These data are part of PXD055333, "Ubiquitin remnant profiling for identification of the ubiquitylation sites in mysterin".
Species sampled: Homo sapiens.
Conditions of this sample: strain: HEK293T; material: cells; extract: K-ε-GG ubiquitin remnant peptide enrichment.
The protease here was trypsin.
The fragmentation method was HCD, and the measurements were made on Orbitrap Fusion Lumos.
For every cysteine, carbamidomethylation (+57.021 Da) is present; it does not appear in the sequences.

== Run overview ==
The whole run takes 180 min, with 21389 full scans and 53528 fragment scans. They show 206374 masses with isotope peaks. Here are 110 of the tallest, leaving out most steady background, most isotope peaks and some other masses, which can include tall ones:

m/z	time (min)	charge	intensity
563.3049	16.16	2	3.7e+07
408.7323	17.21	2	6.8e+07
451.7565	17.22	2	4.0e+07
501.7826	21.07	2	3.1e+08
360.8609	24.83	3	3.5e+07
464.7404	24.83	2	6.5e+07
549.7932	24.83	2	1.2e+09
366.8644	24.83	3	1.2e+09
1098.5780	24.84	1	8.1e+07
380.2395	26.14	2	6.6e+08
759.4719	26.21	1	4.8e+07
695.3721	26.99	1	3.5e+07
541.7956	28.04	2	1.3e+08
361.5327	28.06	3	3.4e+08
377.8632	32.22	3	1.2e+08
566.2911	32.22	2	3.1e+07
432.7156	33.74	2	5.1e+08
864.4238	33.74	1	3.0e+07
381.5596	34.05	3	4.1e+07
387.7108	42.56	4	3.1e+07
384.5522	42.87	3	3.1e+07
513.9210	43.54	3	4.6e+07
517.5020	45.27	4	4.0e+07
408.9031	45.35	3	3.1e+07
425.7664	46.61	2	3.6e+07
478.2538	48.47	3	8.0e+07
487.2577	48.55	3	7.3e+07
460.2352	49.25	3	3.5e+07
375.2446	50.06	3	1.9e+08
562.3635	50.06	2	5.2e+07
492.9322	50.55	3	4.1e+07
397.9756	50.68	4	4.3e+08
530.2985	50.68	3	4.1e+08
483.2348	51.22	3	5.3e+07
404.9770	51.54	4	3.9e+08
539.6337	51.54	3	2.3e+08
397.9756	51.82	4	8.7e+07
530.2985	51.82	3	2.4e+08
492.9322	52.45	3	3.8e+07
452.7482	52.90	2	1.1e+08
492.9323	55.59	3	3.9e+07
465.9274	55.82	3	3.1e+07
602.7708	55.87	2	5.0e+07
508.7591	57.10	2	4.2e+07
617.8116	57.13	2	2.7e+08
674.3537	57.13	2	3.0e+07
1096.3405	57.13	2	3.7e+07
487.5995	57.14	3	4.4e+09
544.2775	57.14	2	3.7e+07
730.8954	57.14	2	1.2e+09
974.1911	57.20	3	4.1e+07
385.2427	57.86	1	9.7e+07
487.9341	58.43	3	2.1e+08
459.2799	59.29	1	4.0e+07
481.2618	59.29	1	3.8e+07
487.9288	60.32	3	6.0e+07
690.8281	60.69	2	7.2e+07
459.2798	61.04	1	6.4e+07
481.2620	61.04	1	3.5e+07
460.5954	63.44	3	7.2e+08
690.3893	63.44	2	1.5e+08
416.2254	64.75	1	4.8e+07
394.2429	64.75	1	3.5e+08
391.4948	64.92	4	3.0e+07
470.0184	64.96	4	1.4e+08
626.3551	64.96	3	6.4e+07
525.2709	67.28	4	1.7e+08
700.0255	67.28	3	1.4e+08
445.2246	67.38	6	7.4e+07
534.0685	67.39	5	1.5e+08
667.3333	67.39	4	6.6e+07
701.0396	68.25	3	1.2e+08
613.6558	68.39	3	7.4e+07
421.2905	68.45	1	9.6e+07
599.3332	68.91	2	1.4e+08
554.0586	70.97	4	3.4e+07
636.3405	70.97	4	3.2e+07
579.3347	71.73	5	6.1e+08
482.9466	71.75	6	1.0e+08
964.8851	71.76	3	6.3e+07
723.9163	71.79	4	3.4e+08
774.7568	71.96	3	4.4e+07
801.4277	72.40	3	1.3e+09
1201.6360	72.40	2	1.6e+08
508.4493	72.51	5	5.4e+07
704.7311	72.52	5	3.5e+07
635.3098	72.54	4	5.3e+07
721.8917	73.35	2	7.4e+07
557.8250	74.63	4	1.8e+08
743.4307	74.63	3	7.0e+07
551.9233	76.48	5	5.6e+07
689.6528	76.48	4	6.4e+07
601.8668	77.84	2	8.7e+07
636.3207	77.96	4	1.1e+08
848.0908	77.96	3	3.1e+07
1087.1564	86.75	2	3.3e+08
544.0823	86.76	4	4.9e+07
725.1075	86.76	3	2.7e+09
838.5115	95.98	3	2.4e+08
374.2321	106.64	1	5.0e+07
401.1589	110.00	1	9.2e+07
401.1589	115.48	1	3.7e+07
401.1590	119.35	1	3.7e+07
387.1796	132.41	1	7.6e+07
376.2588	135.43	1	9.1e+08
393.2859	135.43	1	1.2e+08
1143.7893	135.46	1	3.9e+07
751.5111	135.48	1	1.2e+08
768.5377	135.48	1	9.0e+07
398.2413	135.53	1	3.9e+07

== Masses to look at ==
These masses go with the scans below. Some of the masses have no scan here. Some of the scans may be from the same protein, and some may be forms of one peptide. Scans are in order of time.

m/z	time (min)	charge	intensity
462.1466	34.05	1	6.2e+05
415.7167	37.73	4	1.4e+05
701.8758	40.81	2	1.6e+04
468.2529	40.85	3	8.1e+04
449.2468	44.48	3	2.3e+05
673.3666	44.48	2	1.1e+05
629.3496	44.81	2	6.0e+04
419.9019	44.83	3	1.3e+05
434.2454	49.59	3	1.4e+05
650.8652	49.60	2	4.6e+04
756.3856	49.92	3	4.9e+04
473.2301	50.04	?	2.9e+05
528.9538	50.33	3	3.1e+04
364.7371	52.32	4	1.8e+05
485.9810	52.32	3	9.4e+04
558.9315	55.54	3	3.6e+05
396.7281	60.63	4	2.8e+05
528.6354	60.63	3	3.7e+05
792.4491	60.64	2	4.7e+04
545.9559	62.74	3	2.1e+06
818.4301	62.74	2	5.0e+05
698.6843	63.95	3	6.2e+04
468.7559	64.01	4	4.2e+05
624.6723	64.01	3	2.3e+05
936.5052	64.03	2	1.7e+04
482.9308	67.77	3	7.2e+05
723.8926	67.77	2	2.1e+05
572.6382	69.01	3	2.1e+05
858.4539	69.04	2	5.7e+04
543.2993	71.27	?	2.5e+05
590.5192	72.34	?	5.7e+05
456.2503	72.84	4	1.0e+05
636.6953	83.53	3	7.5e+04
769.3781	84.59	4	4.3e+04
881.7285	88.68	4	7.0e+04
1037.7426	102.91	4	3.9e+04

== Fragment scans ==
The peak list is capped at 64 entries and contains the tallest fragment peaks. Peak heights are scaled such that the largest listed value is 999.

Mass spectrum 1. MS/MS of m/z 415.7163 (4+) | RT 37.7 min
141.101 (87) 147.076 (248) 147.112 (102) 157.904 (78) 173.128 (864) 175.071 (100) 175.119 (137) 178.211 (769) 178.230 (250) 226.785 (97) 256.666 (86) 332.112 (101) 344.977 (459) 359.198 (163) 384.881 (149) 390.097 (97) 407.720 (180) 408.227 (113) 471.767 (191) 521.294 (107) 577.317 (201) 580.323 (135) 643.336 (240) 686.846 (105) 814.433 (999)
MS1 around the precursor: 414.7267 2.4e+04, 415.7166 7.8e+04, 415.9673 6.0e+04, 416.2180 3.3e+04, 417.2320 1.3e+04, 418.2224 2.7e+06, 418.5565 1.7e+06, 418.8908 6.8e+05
Rank 1: SISSDEVKPHYK(+114.04)R
Confidence in the match: 99%
From: E3 ubiquitin-protein ligase listerin (LTN1, O94822)
Fragment annotation:
m/z 814.433: y5
m/z 173.128: a2
m/z 147.076: int. SS-CO
m/z 643.336: y9 2+
m/z 577.317: y8-NH3 2+
m/z 471.767: y6 2+
m/z 407.720: y5 2+
m/z 359.198: y4 2+
m/z 175.119: y1
m/z 580.323: y3
m/z 521.294: y7 2+
m/z 686.846: y10 2+
m/z 175.071: int. SS

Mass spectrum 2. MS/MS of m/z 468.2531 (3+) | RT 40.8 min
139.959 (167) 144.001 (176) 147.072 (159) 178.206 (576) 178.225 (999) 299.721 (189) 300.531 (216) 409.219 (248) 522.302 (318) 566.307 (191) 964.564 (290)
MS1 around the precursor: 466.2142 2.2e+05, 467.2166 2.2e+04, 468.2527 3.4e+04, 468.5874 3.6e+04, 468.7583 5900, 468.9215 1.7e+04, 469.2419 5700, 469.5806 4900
Rank 1: VDSHSK(+114.04)ILYAR
Confidence in the match: 90%
From: COP9 signalosome complex subunit 1 (GPS1, Q13098)
Fragment annotation:
m/z 522.302: y4
m/z 964.564: y7
m/z 409.219: y3

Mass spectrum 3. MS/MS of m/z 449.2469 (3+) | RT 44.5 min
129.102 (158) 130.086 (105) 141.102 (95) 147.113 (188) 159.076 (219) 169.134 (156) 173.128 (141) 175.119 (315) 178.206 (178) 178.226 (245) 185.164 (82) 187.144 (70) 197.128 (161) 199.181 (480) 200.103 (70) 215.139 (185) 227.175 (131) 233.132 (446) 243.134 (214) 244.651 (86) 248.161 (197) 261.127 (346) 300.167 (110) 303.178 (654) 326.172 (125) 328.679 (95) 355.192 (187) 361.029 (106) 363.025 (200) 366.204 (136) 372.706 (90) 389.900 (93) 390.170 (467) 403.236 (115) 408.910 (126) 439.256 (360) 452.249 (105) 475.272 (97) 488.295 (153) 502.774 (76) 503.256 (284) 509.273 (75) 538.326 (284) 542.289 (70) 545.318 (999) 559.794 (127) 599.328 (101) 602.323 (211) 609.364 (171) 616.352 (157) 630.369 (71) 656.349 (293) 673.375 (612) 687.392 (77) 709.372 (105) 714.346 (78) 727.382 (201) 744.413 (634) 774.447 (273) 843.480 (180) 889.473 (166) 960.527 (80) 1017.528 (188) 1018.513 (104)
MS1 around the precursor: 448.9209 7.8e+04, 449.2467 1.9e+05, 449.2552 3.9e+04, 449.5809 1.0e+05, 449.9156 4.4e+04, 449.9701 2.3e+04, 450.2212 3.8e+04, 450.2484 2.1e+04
Rank 1: M(+15.99)LELVAQK(+114.04)QR
Confidence in the match: 99%
From: UBX domain-containing protein 1 (UBXN1, Q04323)
Fragment annotation:
m/z 545.318: y3
m/z 303.178: y2
m/z 744.413: y5
m/z 673.375: y4
m/z 390.170: b3
m/z 233.132: a2
m/z 439.256: b4-CH4SO
m/z 261.127: b2
m/z 175.119: y1
m/z 656.349: y4-NH3
m/z 538.326: b5-CH4SO
m/z 503.256: b4
m/z 243.134: int. LE
m/z 602.323: b5
m/z 727.382: y5-NH3
m/z 215.139: int. LE-CO
m/z 843.480: y6
m/z 609.364: b6-CH4SO
m/z 197.128: b2-CH4SO
m/z 326.172: b3-CH4SO
m/z 328.679: y4-NH3 2+
m/z 372.706: y5 2+
m/z 200.103: int. AQ

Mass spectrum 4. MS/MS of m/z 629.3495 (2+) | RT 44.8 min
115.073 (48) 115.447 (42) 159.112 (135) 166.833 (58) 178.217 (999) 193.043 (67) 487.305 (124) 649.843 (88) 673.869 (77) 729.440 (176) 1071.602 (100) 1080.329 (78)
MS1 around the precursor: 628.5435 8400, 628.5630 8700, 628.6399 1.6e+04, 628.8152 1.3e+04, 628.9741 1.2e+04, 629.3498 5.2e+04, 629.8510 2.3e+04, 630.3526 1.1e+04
Rank 1: SVDQVK(+114.04)AQLR
Confidence in the match: 90%
From: Beta-1,4-glucuronyltransferase 1 (B4GAT1, O43505)
Fragment annotation:
m/z 729.440: y5
m/z 159.112: a2
m/z 487.305: y4
m/z 1071.602: y8

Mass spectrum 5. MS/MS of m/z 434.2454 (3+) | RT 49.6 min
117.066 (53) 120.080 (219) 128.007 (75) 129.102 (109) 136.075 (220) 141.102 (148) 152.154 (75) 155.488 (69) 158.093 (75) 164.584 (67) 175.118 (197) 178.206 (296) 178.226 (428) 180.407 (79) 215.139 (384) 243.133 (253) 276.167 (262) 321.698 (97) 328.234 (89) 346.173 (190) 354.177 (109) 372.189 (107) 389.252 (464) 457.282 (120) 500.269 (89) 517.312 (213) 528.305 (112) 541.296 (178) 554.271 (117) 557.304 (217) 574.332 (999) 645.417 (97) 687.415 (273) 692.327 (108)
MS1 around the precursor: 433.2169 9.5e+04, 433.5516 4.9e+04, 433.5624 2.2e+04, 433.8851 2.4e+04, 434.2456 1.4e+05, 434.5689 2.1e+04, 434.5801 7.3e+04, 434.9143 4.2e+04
Rank 1: LEEK(+114.04)IGQLTR
Confidence in the match: 99%
From: Pre-mRNA-processing factor 6 (PRPF6, O94906)
Fragment annotation:
m/z 574.332: y5
m/z 389.252: y3
m/z 215.139: a2
m/z 687.415: y6
m/z 276.167: y2
m/z 243.133: b2
m/z 557.304: y5-NH3
m/z 517.312: y4
m/z 175.118: y1
m/z 354.177: int. EK(+114.04)-H2O
m/z 372.189: int. EK(+114.04)
m/z 158.093: y1-NH3

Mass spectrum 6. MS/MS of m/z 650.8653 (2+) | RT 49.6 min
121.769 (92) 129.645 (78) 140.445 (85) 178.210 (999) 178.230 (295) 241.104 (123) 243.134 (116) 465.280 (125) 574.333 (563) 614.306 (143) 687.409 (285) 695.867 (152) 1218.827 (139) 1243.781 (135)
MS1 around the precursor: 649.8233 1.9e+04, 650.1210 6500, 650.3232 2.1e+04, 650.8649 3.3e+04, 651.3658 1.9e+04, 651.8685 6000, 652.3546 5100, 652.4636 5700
Same neutral mass as scan 5, in a different charge state and at about the same time. The peaks in common include scan 5's b2, y5 and y6.
Rank 1: LEEK(+114.04)IGQLTR
Confidence in the match: 90%
From: Pre-mRNA-processing factor 6 (PRPF6, O94906)
Fragment annotation:
m/z 574.333: y5
m/z 687.409: y6
m/z 614.306: b4
m/z 465.280: y7 2+
m/z 243.134: b2

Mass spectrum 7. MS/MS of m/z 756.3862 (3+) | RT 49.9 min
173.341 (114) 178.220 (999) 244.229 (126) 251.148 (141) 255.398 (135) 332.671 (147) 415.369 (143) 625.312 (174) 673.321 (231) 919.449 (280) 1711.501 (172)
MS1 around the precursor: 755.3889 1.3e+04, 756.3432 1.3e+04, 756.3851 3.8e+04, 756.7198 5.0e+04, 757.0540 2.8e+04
Rank 1: LHNQK(+114.04)TGQEVVFVAEPDNK
Confidence in the match: 60%
From: Dolichyl-diphosphooligosaccharide--protein glycosyltransferase subunit 2 (RPN2, P04844), if the peptide is right
Fragment annotation:
m/z 919.449: y8
m/z 673.321: y6
m/z 625.312: b10 2+
m/z 251.148: b2

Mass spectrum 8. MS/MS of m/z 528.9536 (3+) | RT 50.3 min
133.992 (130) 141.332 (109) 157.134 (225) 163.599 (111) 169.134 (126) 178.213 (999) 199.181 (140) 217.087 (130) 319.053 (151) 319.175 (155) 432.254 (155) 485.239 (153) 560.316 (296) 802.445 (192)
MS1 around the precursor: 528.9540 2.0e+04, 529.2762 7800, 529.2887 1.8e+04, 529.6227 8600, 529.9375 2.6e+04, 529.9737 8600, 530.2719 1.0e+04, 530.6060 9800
Rank 1: LANDAAQVK(+114.04)GAIGSR
Confidence in the match: 90%
From: ATP-dependent translocase ABCB1 (ABCB1, P08183)
Fragment annotation:
m/z 560.316: y6
m/z 157.134: a2
m/z 802.445: y7
m/z 319.175: y3
m/z 432.254: y4
m/z 485.239: b5

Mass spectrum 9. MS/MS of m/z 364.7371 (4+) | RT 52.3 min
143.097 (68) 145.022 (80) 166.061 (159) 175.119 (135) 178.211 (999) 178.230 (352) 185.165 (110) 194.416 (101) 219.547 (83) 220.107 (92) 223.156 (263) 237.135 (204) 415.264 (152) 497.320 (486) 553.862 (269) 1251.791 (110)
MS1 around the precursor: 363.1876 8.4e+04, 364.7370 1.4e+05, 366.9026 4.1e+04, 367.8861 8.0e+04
Rank 1: IVHIHSVIILRR
Confidence in the match: 90%
From: Lys-63-specific deubiquitinase BRCC36 (BRCC3, P46736)
Fragment annotation:
m/z 497.320: y8 2+
m/z 553.862: y9 2+
m/z 415.264: y10 3+
m/z 175.119: y1
m/z 185.165: a2

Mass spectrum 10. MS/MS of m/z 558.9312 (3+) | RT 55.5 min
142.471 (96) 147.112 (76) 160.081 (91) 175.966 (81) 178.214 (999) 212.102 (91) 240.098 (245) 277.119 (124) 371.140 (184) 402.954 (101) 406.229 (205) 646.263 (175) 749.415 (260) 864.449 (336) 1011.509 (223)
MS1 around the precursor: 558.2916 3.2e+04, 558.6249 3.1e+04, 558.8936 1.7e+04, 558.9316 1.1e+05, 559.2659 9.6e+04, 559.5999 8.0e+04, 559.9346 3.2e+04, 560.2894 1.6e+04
Rank 1: QQMFEFDTK(+114.04)TSAK
Confidence in the match: 90%
From: Ubiquitin carboxyl-terminal hydrolase isozyme L5 (UCHL5, Q9Y5K5)
Fragment annotation:
m/z 864.449: y7
m/z 749.415: y6
m/z 240.098: b2-NH3
m/z 1011.509: y8
m/z 406.229: y4
m/z 371.140: b3-NH3
m/z 646.263: b5-H2O
m/z 277.119: int. FE
m/z 147.112: y1

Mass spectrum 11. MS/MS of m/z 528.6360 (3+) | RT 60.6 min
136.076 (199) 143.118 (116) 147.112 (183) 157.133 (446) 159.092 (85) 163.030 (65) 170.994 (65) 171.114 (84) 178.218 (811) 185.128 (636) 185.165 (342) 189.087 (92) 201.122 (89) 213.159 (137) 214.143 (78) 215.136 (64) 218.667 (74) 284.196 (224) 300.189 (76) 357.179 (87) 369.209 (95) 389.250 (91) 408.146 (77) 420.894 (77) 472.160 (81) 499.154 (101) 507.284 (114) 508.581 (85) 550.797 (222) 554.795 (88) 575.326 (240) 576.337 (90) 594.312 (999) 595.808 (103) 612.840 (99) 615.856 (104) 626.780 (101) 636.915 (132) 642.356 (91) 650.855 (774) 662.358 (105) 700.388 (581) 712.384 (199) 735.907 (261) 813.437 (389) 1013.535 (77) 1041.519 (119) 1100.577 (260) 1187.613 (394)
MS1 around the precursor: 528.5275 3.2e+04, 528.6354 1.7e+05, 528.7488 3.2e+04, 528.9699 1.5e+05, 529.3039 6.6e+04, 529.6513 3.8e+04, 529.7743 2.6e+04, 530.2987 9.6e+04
Rank 1: LAVLSSSLTHWK(+114.04)K
Confidence in the match: 98%
From: Ragulator complex protein LAMTOR1 (LAMTOR1, Q6IAA8)
Fragment annotation:
m/z 594.312: y9 2+
m/z 650.855: y10 2+
m/z 185.128: b2
m/z 700.388: y11 2+
m/z 157.133: a2
m/z 1187.613: y9
m/z 813.437: y5
m/z 185.165: int. VL-CO
m/z 735.907: y12 2+
m/z 1100.577: y8
m/z 575.326: y3
m/z 284.196: b3
m/z 550.797: y8 2+
m/z 712.384: y4
m/z 147.112: y1
m/z 213.159: int. VL
m/z 143.118: int. AV-CO
m/z 507.284: y7 2+
m/z 389.250: y2
m/z 201.122: int. LS
m/z 159.092: imm W
m/z 171.114: int. AV
m/z 300.189: int. VLS
m/z 215.136: int. LT

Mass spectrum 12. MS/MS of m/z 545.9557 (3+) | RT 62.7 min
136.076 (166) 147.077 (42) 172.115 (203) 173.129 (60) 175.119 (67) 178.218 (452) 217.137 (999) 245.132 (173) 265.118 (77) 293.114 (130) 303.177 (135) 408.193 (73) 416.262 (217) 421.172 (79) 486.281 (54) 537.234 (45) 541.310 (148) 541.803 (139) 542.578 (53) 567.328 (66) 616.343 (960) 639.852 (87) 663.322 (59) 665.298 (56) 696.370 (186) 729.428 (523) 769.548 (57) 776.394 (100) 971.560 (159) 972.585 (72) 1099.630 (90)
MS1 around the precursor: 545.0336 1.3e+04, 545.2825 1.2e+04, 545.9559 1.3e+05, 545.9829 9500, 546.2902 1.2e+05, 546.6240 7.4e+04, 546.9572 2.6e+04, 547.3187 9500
Rank 1: MIYEQK(+114.04)IAELQR
Confidence in the match: 99%
From: Ubiquitin carboxyl-terminal hydrolase isozyme L5 (UCHL5, Q9Y5K5)
Fragment annotation:
m/z 217.137: a2
m/z 616.343: y5
m/z 729.428: y6
m/z 416.262: y3
m/z 696.370: y10 2+
m/z 245.132: b2
m/z 136.076: imm Y
m/z 971.560: y7
m/z 541.310: y8-H2O 2+
m/z 541.803: y8-NH3 2+
m/z 303.177: y2
m/z 293.114: int. YE
m/z 1099.630: y8
m/z 421.172: int. YEQ
m/z 265.118: int. YE-CO
m/z 408.193: b3
m/z 175.119: y1
m/z 665.298: b5
m/z 486.281: y7 2+
m/z 537.234: b4

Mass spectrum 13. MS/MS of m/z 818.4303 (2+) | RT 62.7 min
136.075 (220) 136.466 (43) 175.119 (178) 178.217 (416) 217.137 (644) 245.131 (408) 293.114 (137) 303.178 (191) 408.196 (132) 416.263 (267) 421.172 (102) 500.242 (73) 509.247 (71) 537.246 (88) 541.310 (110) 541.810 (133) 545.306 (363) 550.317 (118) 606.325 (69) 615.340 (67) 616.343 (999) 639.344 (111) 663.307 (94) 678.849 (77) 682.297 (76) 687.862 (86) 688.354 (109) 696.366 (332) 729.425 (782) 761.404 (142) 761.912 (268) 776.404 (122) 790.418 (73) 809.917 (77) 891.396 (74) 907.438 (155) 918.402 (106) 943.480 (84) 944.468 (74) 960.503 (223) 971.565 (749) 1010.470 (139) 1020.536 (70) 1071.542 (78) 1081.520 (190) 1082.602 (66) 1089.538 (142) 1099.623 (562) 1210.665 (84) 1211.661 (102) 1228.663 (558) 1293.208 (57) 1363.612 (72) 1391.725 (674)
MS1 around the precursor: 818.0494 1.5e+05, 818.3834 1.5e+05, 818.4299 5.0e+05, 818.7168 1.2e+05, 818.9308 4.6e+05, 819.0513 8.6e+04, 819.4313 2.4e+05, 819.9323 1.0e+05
Same neutral mass as scan 12, in a different charge state and at about the same time. Recurring here: scan 12's y1, y2, y3, y5, y6, y7, y8 and y10 2+.
Rank 1: MIYEQK(+114.04)IAELQR
Confidence in the match: 99%
From: Ubiquitin carboxyl-terminal hydrolase isozyme L5 (UCHL5, Q9Y5K5)
Fragment annotation:
m/z 616.343: y5
m/z 729.425: y6
m/z 971.565: y7
m/z 1391.725: y10
m/z 217.137: a2
m/z 1099.623: y8
m/z 1228.663: y9
m/z 245.131: b2
m/z 545.306: y4
m/z 696.366: y10 2+
m/z 416.263: y3
m/z 136.075: imm Y
m/z 303.178: y2
m/z 175.119: y1
m/z 907.438: b6
m/z 293.114: int. YE
m/z 541.810: y8-H2O 2+ isotope
m/z 408.196: b3
m/z 550.317: y8 2+
m/z 541.310: y8-H2O 2+
m/z 1211.661: y9-H2O isotope
m/z 421.172: int. YEQ
m/z 663.307: int. YEQK(+114.04)
m/z 687.862: y10-NH3 2+
m/z 1210.665: y9-H2O
m/z 809.917: parent-NH3 2+
m/z 606.325: y9-NH3 2+
m/z 1082.602: y8-NH3

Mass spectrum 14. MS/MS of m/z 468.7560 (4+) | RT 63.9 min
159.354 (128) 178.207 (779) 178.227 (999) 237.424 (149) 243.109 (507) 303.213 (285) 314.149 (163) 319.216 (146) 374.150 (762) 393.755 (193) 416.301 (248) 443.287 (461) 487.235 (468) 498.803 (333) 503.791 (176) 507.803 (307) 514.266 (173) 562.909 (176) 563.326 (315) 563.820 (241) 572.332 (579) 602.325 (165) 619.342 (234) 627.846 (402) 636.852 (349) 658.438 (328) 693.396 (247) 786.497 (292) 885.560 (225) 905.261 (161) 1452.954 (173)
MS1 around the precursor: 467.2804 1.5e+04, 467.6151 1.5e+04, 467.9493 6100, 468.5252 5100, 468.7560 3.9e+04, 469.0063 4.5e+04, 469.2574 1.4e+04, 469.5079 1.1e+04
Rank 1: NQMLIEEEVQK(+114.04)LKR
Confidence in the match: 98%
From: Ubiquitin carboxyl-terminal hydrolase isozyme L5 (UCHL5, Q9Y5K5)
Fragment annotation:
m/z 374.150: b3
m/z 572.332: y8 2+
m/z 243.109: b2
m/z 487.235: b4
m/z 443.287: y6 2+
m/z 627.846: y9-H2O 2+
m/z 636.852: y9 2+
m/z 498.803: y7-H2O 2+
m/z 658.438: y4
m/z 563.326: y8-H2O 2+
m/z 507.803: y7 2+
m/z 786.497: y5
m/z 303.213: y2
m/z 416.301: y3
m/z 693.396: y10 2+
m/z 563.820: y8-NH3 2+
m/z 885.560: y6
m/z 393.755: y5 2+

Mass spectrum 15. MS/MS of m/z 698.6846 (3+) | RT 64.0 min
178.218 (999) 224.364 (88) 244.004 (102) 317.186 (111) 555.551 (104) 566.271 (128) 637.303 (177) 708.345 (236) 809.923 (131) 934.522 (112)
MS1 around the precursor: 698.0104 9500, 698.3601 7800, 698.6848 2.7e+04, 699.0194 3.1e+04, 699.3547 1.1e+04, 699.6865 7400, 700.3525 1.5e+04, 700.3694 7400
Rank 1: SGLGTAEMNGK(+114.04)LIAAGGYNR
Confidence in the match: 60%
From: Influenza virus NS1A-binding protein (IVNS1ABP, Q9Y6Y0), if the peptide is right
Fragment annotation:
m/z 708.345: y7
m/z 637.303: y6
m/z 566.271: y5
m/z 934.522: y9

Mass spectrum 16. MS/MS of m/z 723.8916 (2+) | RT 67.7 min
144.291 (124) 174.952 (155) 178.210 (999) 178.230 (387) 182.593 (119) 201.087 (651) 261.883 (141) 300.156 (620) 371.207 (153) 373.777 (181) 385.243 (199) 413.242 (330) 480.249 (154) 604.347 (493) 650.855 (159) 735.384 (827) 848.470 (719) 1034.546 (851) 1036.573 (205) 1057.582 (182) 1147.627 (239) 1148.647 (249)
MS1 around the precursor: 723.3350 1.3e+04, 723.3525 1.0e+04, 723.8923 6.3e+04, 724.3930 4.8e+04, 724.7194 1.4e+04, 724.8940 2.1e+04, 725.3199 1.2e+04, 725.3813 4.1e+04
Rank 1: AEVLWLMGAK(+114.04)SK
Confidence in the match: 85%
Other contenders: AEVLWLMGAKSK(+114.04), 10%
Too few site-determining ions to place the modification firmly.
From: Pre-mRNA-processing factor 6 (PRPF6, O94906)
Fragment annotation under the best match:
m/z 1034.546: y8
m/z 735.384: y6
m/z 848.470: y7
m/z 201.087: b2
m/z 300.156: b3
m/z 604.347: y5
m/z 413.242: b4
m/z 1147.627: y9
m/z 385.243: a4
m/z 371.207: int. GAK(+114.04)

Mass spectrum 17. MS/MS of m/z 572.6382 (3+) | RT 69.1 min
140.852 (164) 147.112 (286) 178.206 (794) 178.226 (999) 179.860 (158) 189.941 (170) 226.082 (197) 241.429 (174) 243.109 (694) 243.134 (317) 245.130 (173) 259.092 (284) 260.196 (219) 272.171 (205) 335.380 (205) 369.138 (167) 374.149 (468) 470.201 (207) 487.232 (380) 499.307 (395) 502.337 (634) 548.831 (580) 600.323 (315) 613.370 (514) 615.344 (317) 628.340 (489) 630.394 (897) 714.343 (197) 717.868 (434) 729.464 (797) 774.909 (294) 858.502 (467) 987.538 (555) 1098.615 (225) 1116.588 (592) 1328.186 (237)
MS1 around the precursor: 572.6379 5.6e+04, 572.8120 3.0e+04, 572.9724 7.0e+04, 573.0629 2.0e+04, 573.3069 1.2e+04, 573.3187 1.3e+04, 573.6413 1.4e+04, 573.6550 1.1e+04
Compared with scan 14, this peptide measures about 156.10 Da lighter. The peaks in common include scan 14's b2, b3 and b4. Shifted by that mass: scan 14's y2 to 147.112 (y1 here), y3 to 260.196 (y2 here), y4 to 502.337 (y3 here), y5 to 630.394 (y4 here), y6 to 729.464 (y5 here).
Rank 1: NQMLIEEEVQK(+114.04)LK
Confidence in the match: 99%
From: Ubiquitin carboxyl-terminal hydrolase isozyme L5 (UCHL5, Q9Y5K5)
Fragment annotation:
m/z 630.394: y4
m/z 729.464: y5
m/z 243.109: b2
m/z 502.337: y3
m/z 1116.588: y8
m/z 987.538: y7
m/z 613.370: y4-NH3
m/z 374.149: b3
m/z 858.502: y6
m/z 487.232: b4
m/z 243.134: int. IE
m/z 615.344: y9 2+
m/z 600.323: b5
m/z 147.112: y1
m/z 259.092: int. EE
m/z 260.196: y2
m/z 470.201: b4-NH3
m/z 226.082: b2-NH3
m/z 245.130: int. ML

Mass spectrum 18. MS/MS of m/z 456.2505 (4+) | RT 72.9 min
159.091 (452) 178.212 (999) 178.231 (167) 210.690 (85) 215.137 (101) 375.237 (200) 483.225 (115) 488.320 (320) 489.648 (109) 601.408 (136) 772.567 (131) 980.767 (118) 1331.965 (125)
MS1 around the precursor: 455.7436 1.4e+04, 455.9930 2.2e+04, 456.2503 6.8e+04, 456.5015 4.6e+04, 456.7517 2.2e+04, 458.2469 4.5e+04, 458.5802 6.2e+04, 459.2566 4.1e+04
Rank 1: K(+114.04)CPHSTPLWLLLSR
Confidence in the match: 60%
From: Pre-mRNA-processing factor 6 (PRPF6, O94906), if the peptide is right
Fragment annotation:
m/z 159.091: imm W
m/z 488.320: y4
m/z 375.237: y3
m/z 601.408: y5

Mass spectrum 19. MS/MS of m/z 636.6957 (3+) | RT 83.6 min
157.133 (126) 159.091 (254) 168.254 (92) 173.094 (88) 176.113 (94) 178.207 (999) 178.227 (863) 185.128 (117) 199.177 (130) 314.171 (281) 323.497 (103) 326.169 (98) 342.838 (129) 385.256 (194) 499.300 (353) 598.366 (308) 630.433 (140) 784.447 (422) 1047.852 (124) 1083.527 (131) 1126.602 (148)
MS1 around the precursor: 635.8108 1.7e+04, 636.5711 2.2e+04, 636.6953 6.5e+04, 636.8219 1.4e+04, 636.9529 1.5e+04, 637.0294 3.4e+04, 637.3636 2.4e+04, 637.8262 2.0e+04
Rank 1: IAEIIK(+114.04)NDLWVNPLR
Confidence in the match: 99%
From: Testis-specific Y-encoded-like protein 2 (TSPYL2, Q9H2G4)
Fragment annotation:
m/z 784.447: y6
m/z 499.300: y4
m/z 598.366: y5
m/z 314.171: b3
m/z 159.091: imm W
m/z 385.256: y3
m/z 1126.602: y9
m/z 157.133: a2
m/z 185.128: b2

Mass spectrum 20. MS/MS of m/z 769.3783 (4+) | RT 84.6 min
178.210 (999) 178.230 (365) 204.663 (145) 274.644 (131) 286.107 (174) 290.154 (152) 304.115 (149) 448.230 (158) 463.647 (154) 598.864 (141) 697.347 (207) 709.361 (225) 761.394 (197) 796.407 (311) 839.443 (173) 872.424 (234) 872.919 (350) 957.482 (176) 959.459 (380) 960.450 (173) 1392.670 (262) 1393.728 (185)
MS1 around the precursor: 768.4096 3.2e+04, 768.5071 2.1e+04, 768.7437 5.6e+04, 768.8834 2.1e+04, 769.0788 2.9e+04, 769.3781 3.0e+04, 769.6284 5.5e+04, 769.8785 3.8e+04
Rank 1: no confident match

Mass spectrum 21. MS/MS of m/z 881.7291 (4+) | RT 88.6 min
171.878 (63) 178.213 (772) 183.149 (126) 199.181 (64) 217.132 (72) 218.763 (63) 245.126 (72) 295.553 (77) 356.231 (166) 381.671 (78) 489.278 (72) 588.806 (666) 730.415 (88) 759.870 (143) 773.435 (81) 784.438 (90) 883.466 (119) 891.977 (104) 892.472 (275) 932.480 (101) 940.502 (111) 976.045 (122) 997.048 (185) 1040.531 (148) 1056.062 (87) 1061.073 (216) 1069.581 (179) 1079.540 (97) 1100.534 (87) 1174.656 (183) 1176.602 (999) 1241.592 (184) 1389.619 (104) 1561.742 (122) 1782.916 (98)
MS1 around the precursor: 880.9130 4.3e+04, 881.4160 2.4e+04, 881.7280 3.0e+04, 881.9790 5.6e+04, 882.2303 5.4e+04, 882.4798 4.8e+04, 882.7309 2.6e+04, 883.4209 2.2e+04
Rank 1: K(+114.04)LPPLPSLTSQPHQVLASEPIPFSDLQQVSR
Confidence in the match: 60%
From: Ragulator complex protein LAMTOR1 (LAMTOR1, Q6IAA8), if the peptide is right
Fragment annotation:
m/z 1176.602: y10
m/z 588.806: y10 2+
m/z 1061.073: b19-NH3 2+
m/z 1174.656: b21 2+
m/z 1069.581: b19 2+
m/z 356.231: b2
m/z 932.480: y8
m/z 1079.540: y9
m/z 730.415: y6
m/z 245.126: y2-NH3
m/z 489.278: y4

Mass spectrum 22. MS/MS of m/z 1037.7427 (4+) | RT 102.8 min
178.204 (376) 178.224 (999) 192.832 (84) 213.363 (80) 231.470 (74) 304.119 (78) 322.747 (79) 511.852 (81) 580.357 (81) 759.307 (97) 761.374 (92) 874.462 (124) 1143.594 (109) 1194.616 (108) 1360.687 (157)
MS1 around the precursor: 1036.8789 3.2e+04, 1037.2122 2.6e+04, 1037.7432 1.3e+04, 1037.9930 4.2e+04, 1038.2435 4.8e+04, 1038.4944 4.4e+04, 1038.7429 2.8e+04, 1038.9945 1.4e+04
Rank 1: QLAEEPMDTDQGNSMLSAIQSEVAK(+114.04)NQMLIEEEVQK
Confidence in the match: 60%
From: a variant or close relative of Ubiquitin carboxyl-terminal hydrolase isozyme L5 (UCHL5, Q9Y5K5), if the peptide is right
Fragment annotation:
m/z 1360.687: y11
m/z 874.462: y7
m/z 1194.616: y20 2+
m/z 761.374: y6

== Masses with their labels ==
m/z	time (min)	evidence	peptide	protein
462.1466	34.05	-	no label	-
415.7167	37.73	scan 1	SISSDEVKPHYK(+114.04)R	LTN1
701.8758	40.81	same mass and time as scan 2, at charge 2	VDSHSK(+114.04)ILYAR	GPS1
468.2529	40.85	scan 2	VDSHSK(+114.04)ILYAR	GPS1
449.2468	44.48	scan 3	M(+15.99)LELVAQK(+114.04)QR	UBXN1
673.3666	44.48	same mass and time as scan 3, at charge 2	M(+15.99)LELVAQK(+114.04)QR	UBXN1
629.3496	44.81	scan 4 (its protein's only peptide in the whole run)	SVDQVK(+114.04)AQLR	B4GAT1 (rests on one peptide)
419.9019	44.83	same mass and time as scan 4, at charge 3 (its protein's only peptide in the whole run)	SVDQVK(+114.04)AQLR	B4GAT1 (rests on one peptide)
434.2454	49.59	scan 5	LEEK(+114.04)IGQLTR	PRPF6
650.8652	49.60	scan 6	LEEK(+114.04)IGQLTR	PRPF6
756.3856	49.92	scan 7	LHNQK(+114.04)TGQEVVFVAEPDNK (uncertain)	RPN2, if the peptide is right
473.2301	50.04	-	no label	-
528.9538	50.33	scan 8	LANDAAQVK(+114.04)GAIGSR	ABCB1
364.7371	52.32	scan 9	IVHIHSVIILRR	BRCC3
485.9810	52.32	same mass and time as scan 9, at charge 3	IVHIHSVIILRR	BRCC3
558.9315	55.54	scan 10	QQMFEFDTK(+114.04)TSAK	UCHL5
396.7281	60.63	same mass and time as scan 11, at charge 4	LAVLSSSLTHWK(+114.04)K	LAMTOR1
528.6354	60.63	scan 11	LAVLSSSLTHWK(+114.04)K	LAMTOR1
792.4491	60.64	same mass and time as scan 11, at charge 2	LAVLSSSLTHWK(+114.04)K	LAMTOR1
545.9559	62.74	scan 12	MIYEQK(+114.04)IAELQR	UCHL5
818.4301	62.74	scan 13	MIYEQK(+114.04)IAELQR	UCHL5
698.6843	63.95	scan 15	SGLGTAEMNGK(+114.04)LIAAGGYNR (uncertain)	IVNS1ABP, if the peptide is right
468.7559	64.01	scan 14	NQMLIEEEVQK(+114.04)LKR	UCHL5
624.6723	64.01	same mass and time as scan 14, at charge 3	NQMLIEEEVQK(+114.04)LKR	UCHL5
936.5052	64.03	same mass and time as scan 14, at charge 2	NQMLIEEEVQK(+114.04)LKR	UCHL5
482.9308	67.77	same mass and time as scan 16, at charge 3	AEVLWLMGAK(+114.04)SK (site uncertain)	PRPF6
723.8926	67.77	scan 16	AEVLWLMGAK(+114.04)SK (site uncertain)	PRPF6
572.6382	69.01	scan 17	NQMLIEEEVQK(+114.04)LK	UCHL5
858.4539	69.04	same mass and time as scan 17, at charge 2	NQMLIEEEVQK(+114.04)LK	UCHL5
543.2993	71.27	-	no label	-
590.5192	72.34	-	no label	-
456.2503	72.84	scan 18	K(+114.04)CPHSTPLWLLLSR (uncertain)	PRPF6, if the peptide is right
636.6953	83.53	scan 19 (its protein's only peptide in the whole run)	IAEIIK(+114.04)NDLWVNPLR	TSPYL2 (rests on one peptide)
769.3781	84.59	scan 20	no label	-
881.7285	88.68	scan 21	K(+114.04)LPPLPSLTSQPHQVLASEPIPFSDLQQVSR (uncertain)	LAMTOR1, if the peptide is right
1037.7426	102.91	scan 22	QLAEEPMDTDQGNSMLSAIQSEVAK(+114.04)NQMLIEEEVQK (uncertain)	a variant or close relative of UCHL5, if the peptide is right

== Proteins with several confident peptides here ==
- Scans 5, 6 and 16: 2 peptides of Pre-mRNA-processing factor 6 (PRPF6, O94906). These scans cover residues 607-618 and 752-761 of its 941 residues. Scan 18 may belong here too.
- Scans 10, 12, 13, 14 and 17: 4 peptides of Ubiquitin carboxyl-terminal hydrolase isozyme L5 (UCHL5, Q9Y5K5). These scans cover residues 146-158, 229-240 and 267-280 of its 329 residues. Scan 22 may belong here too.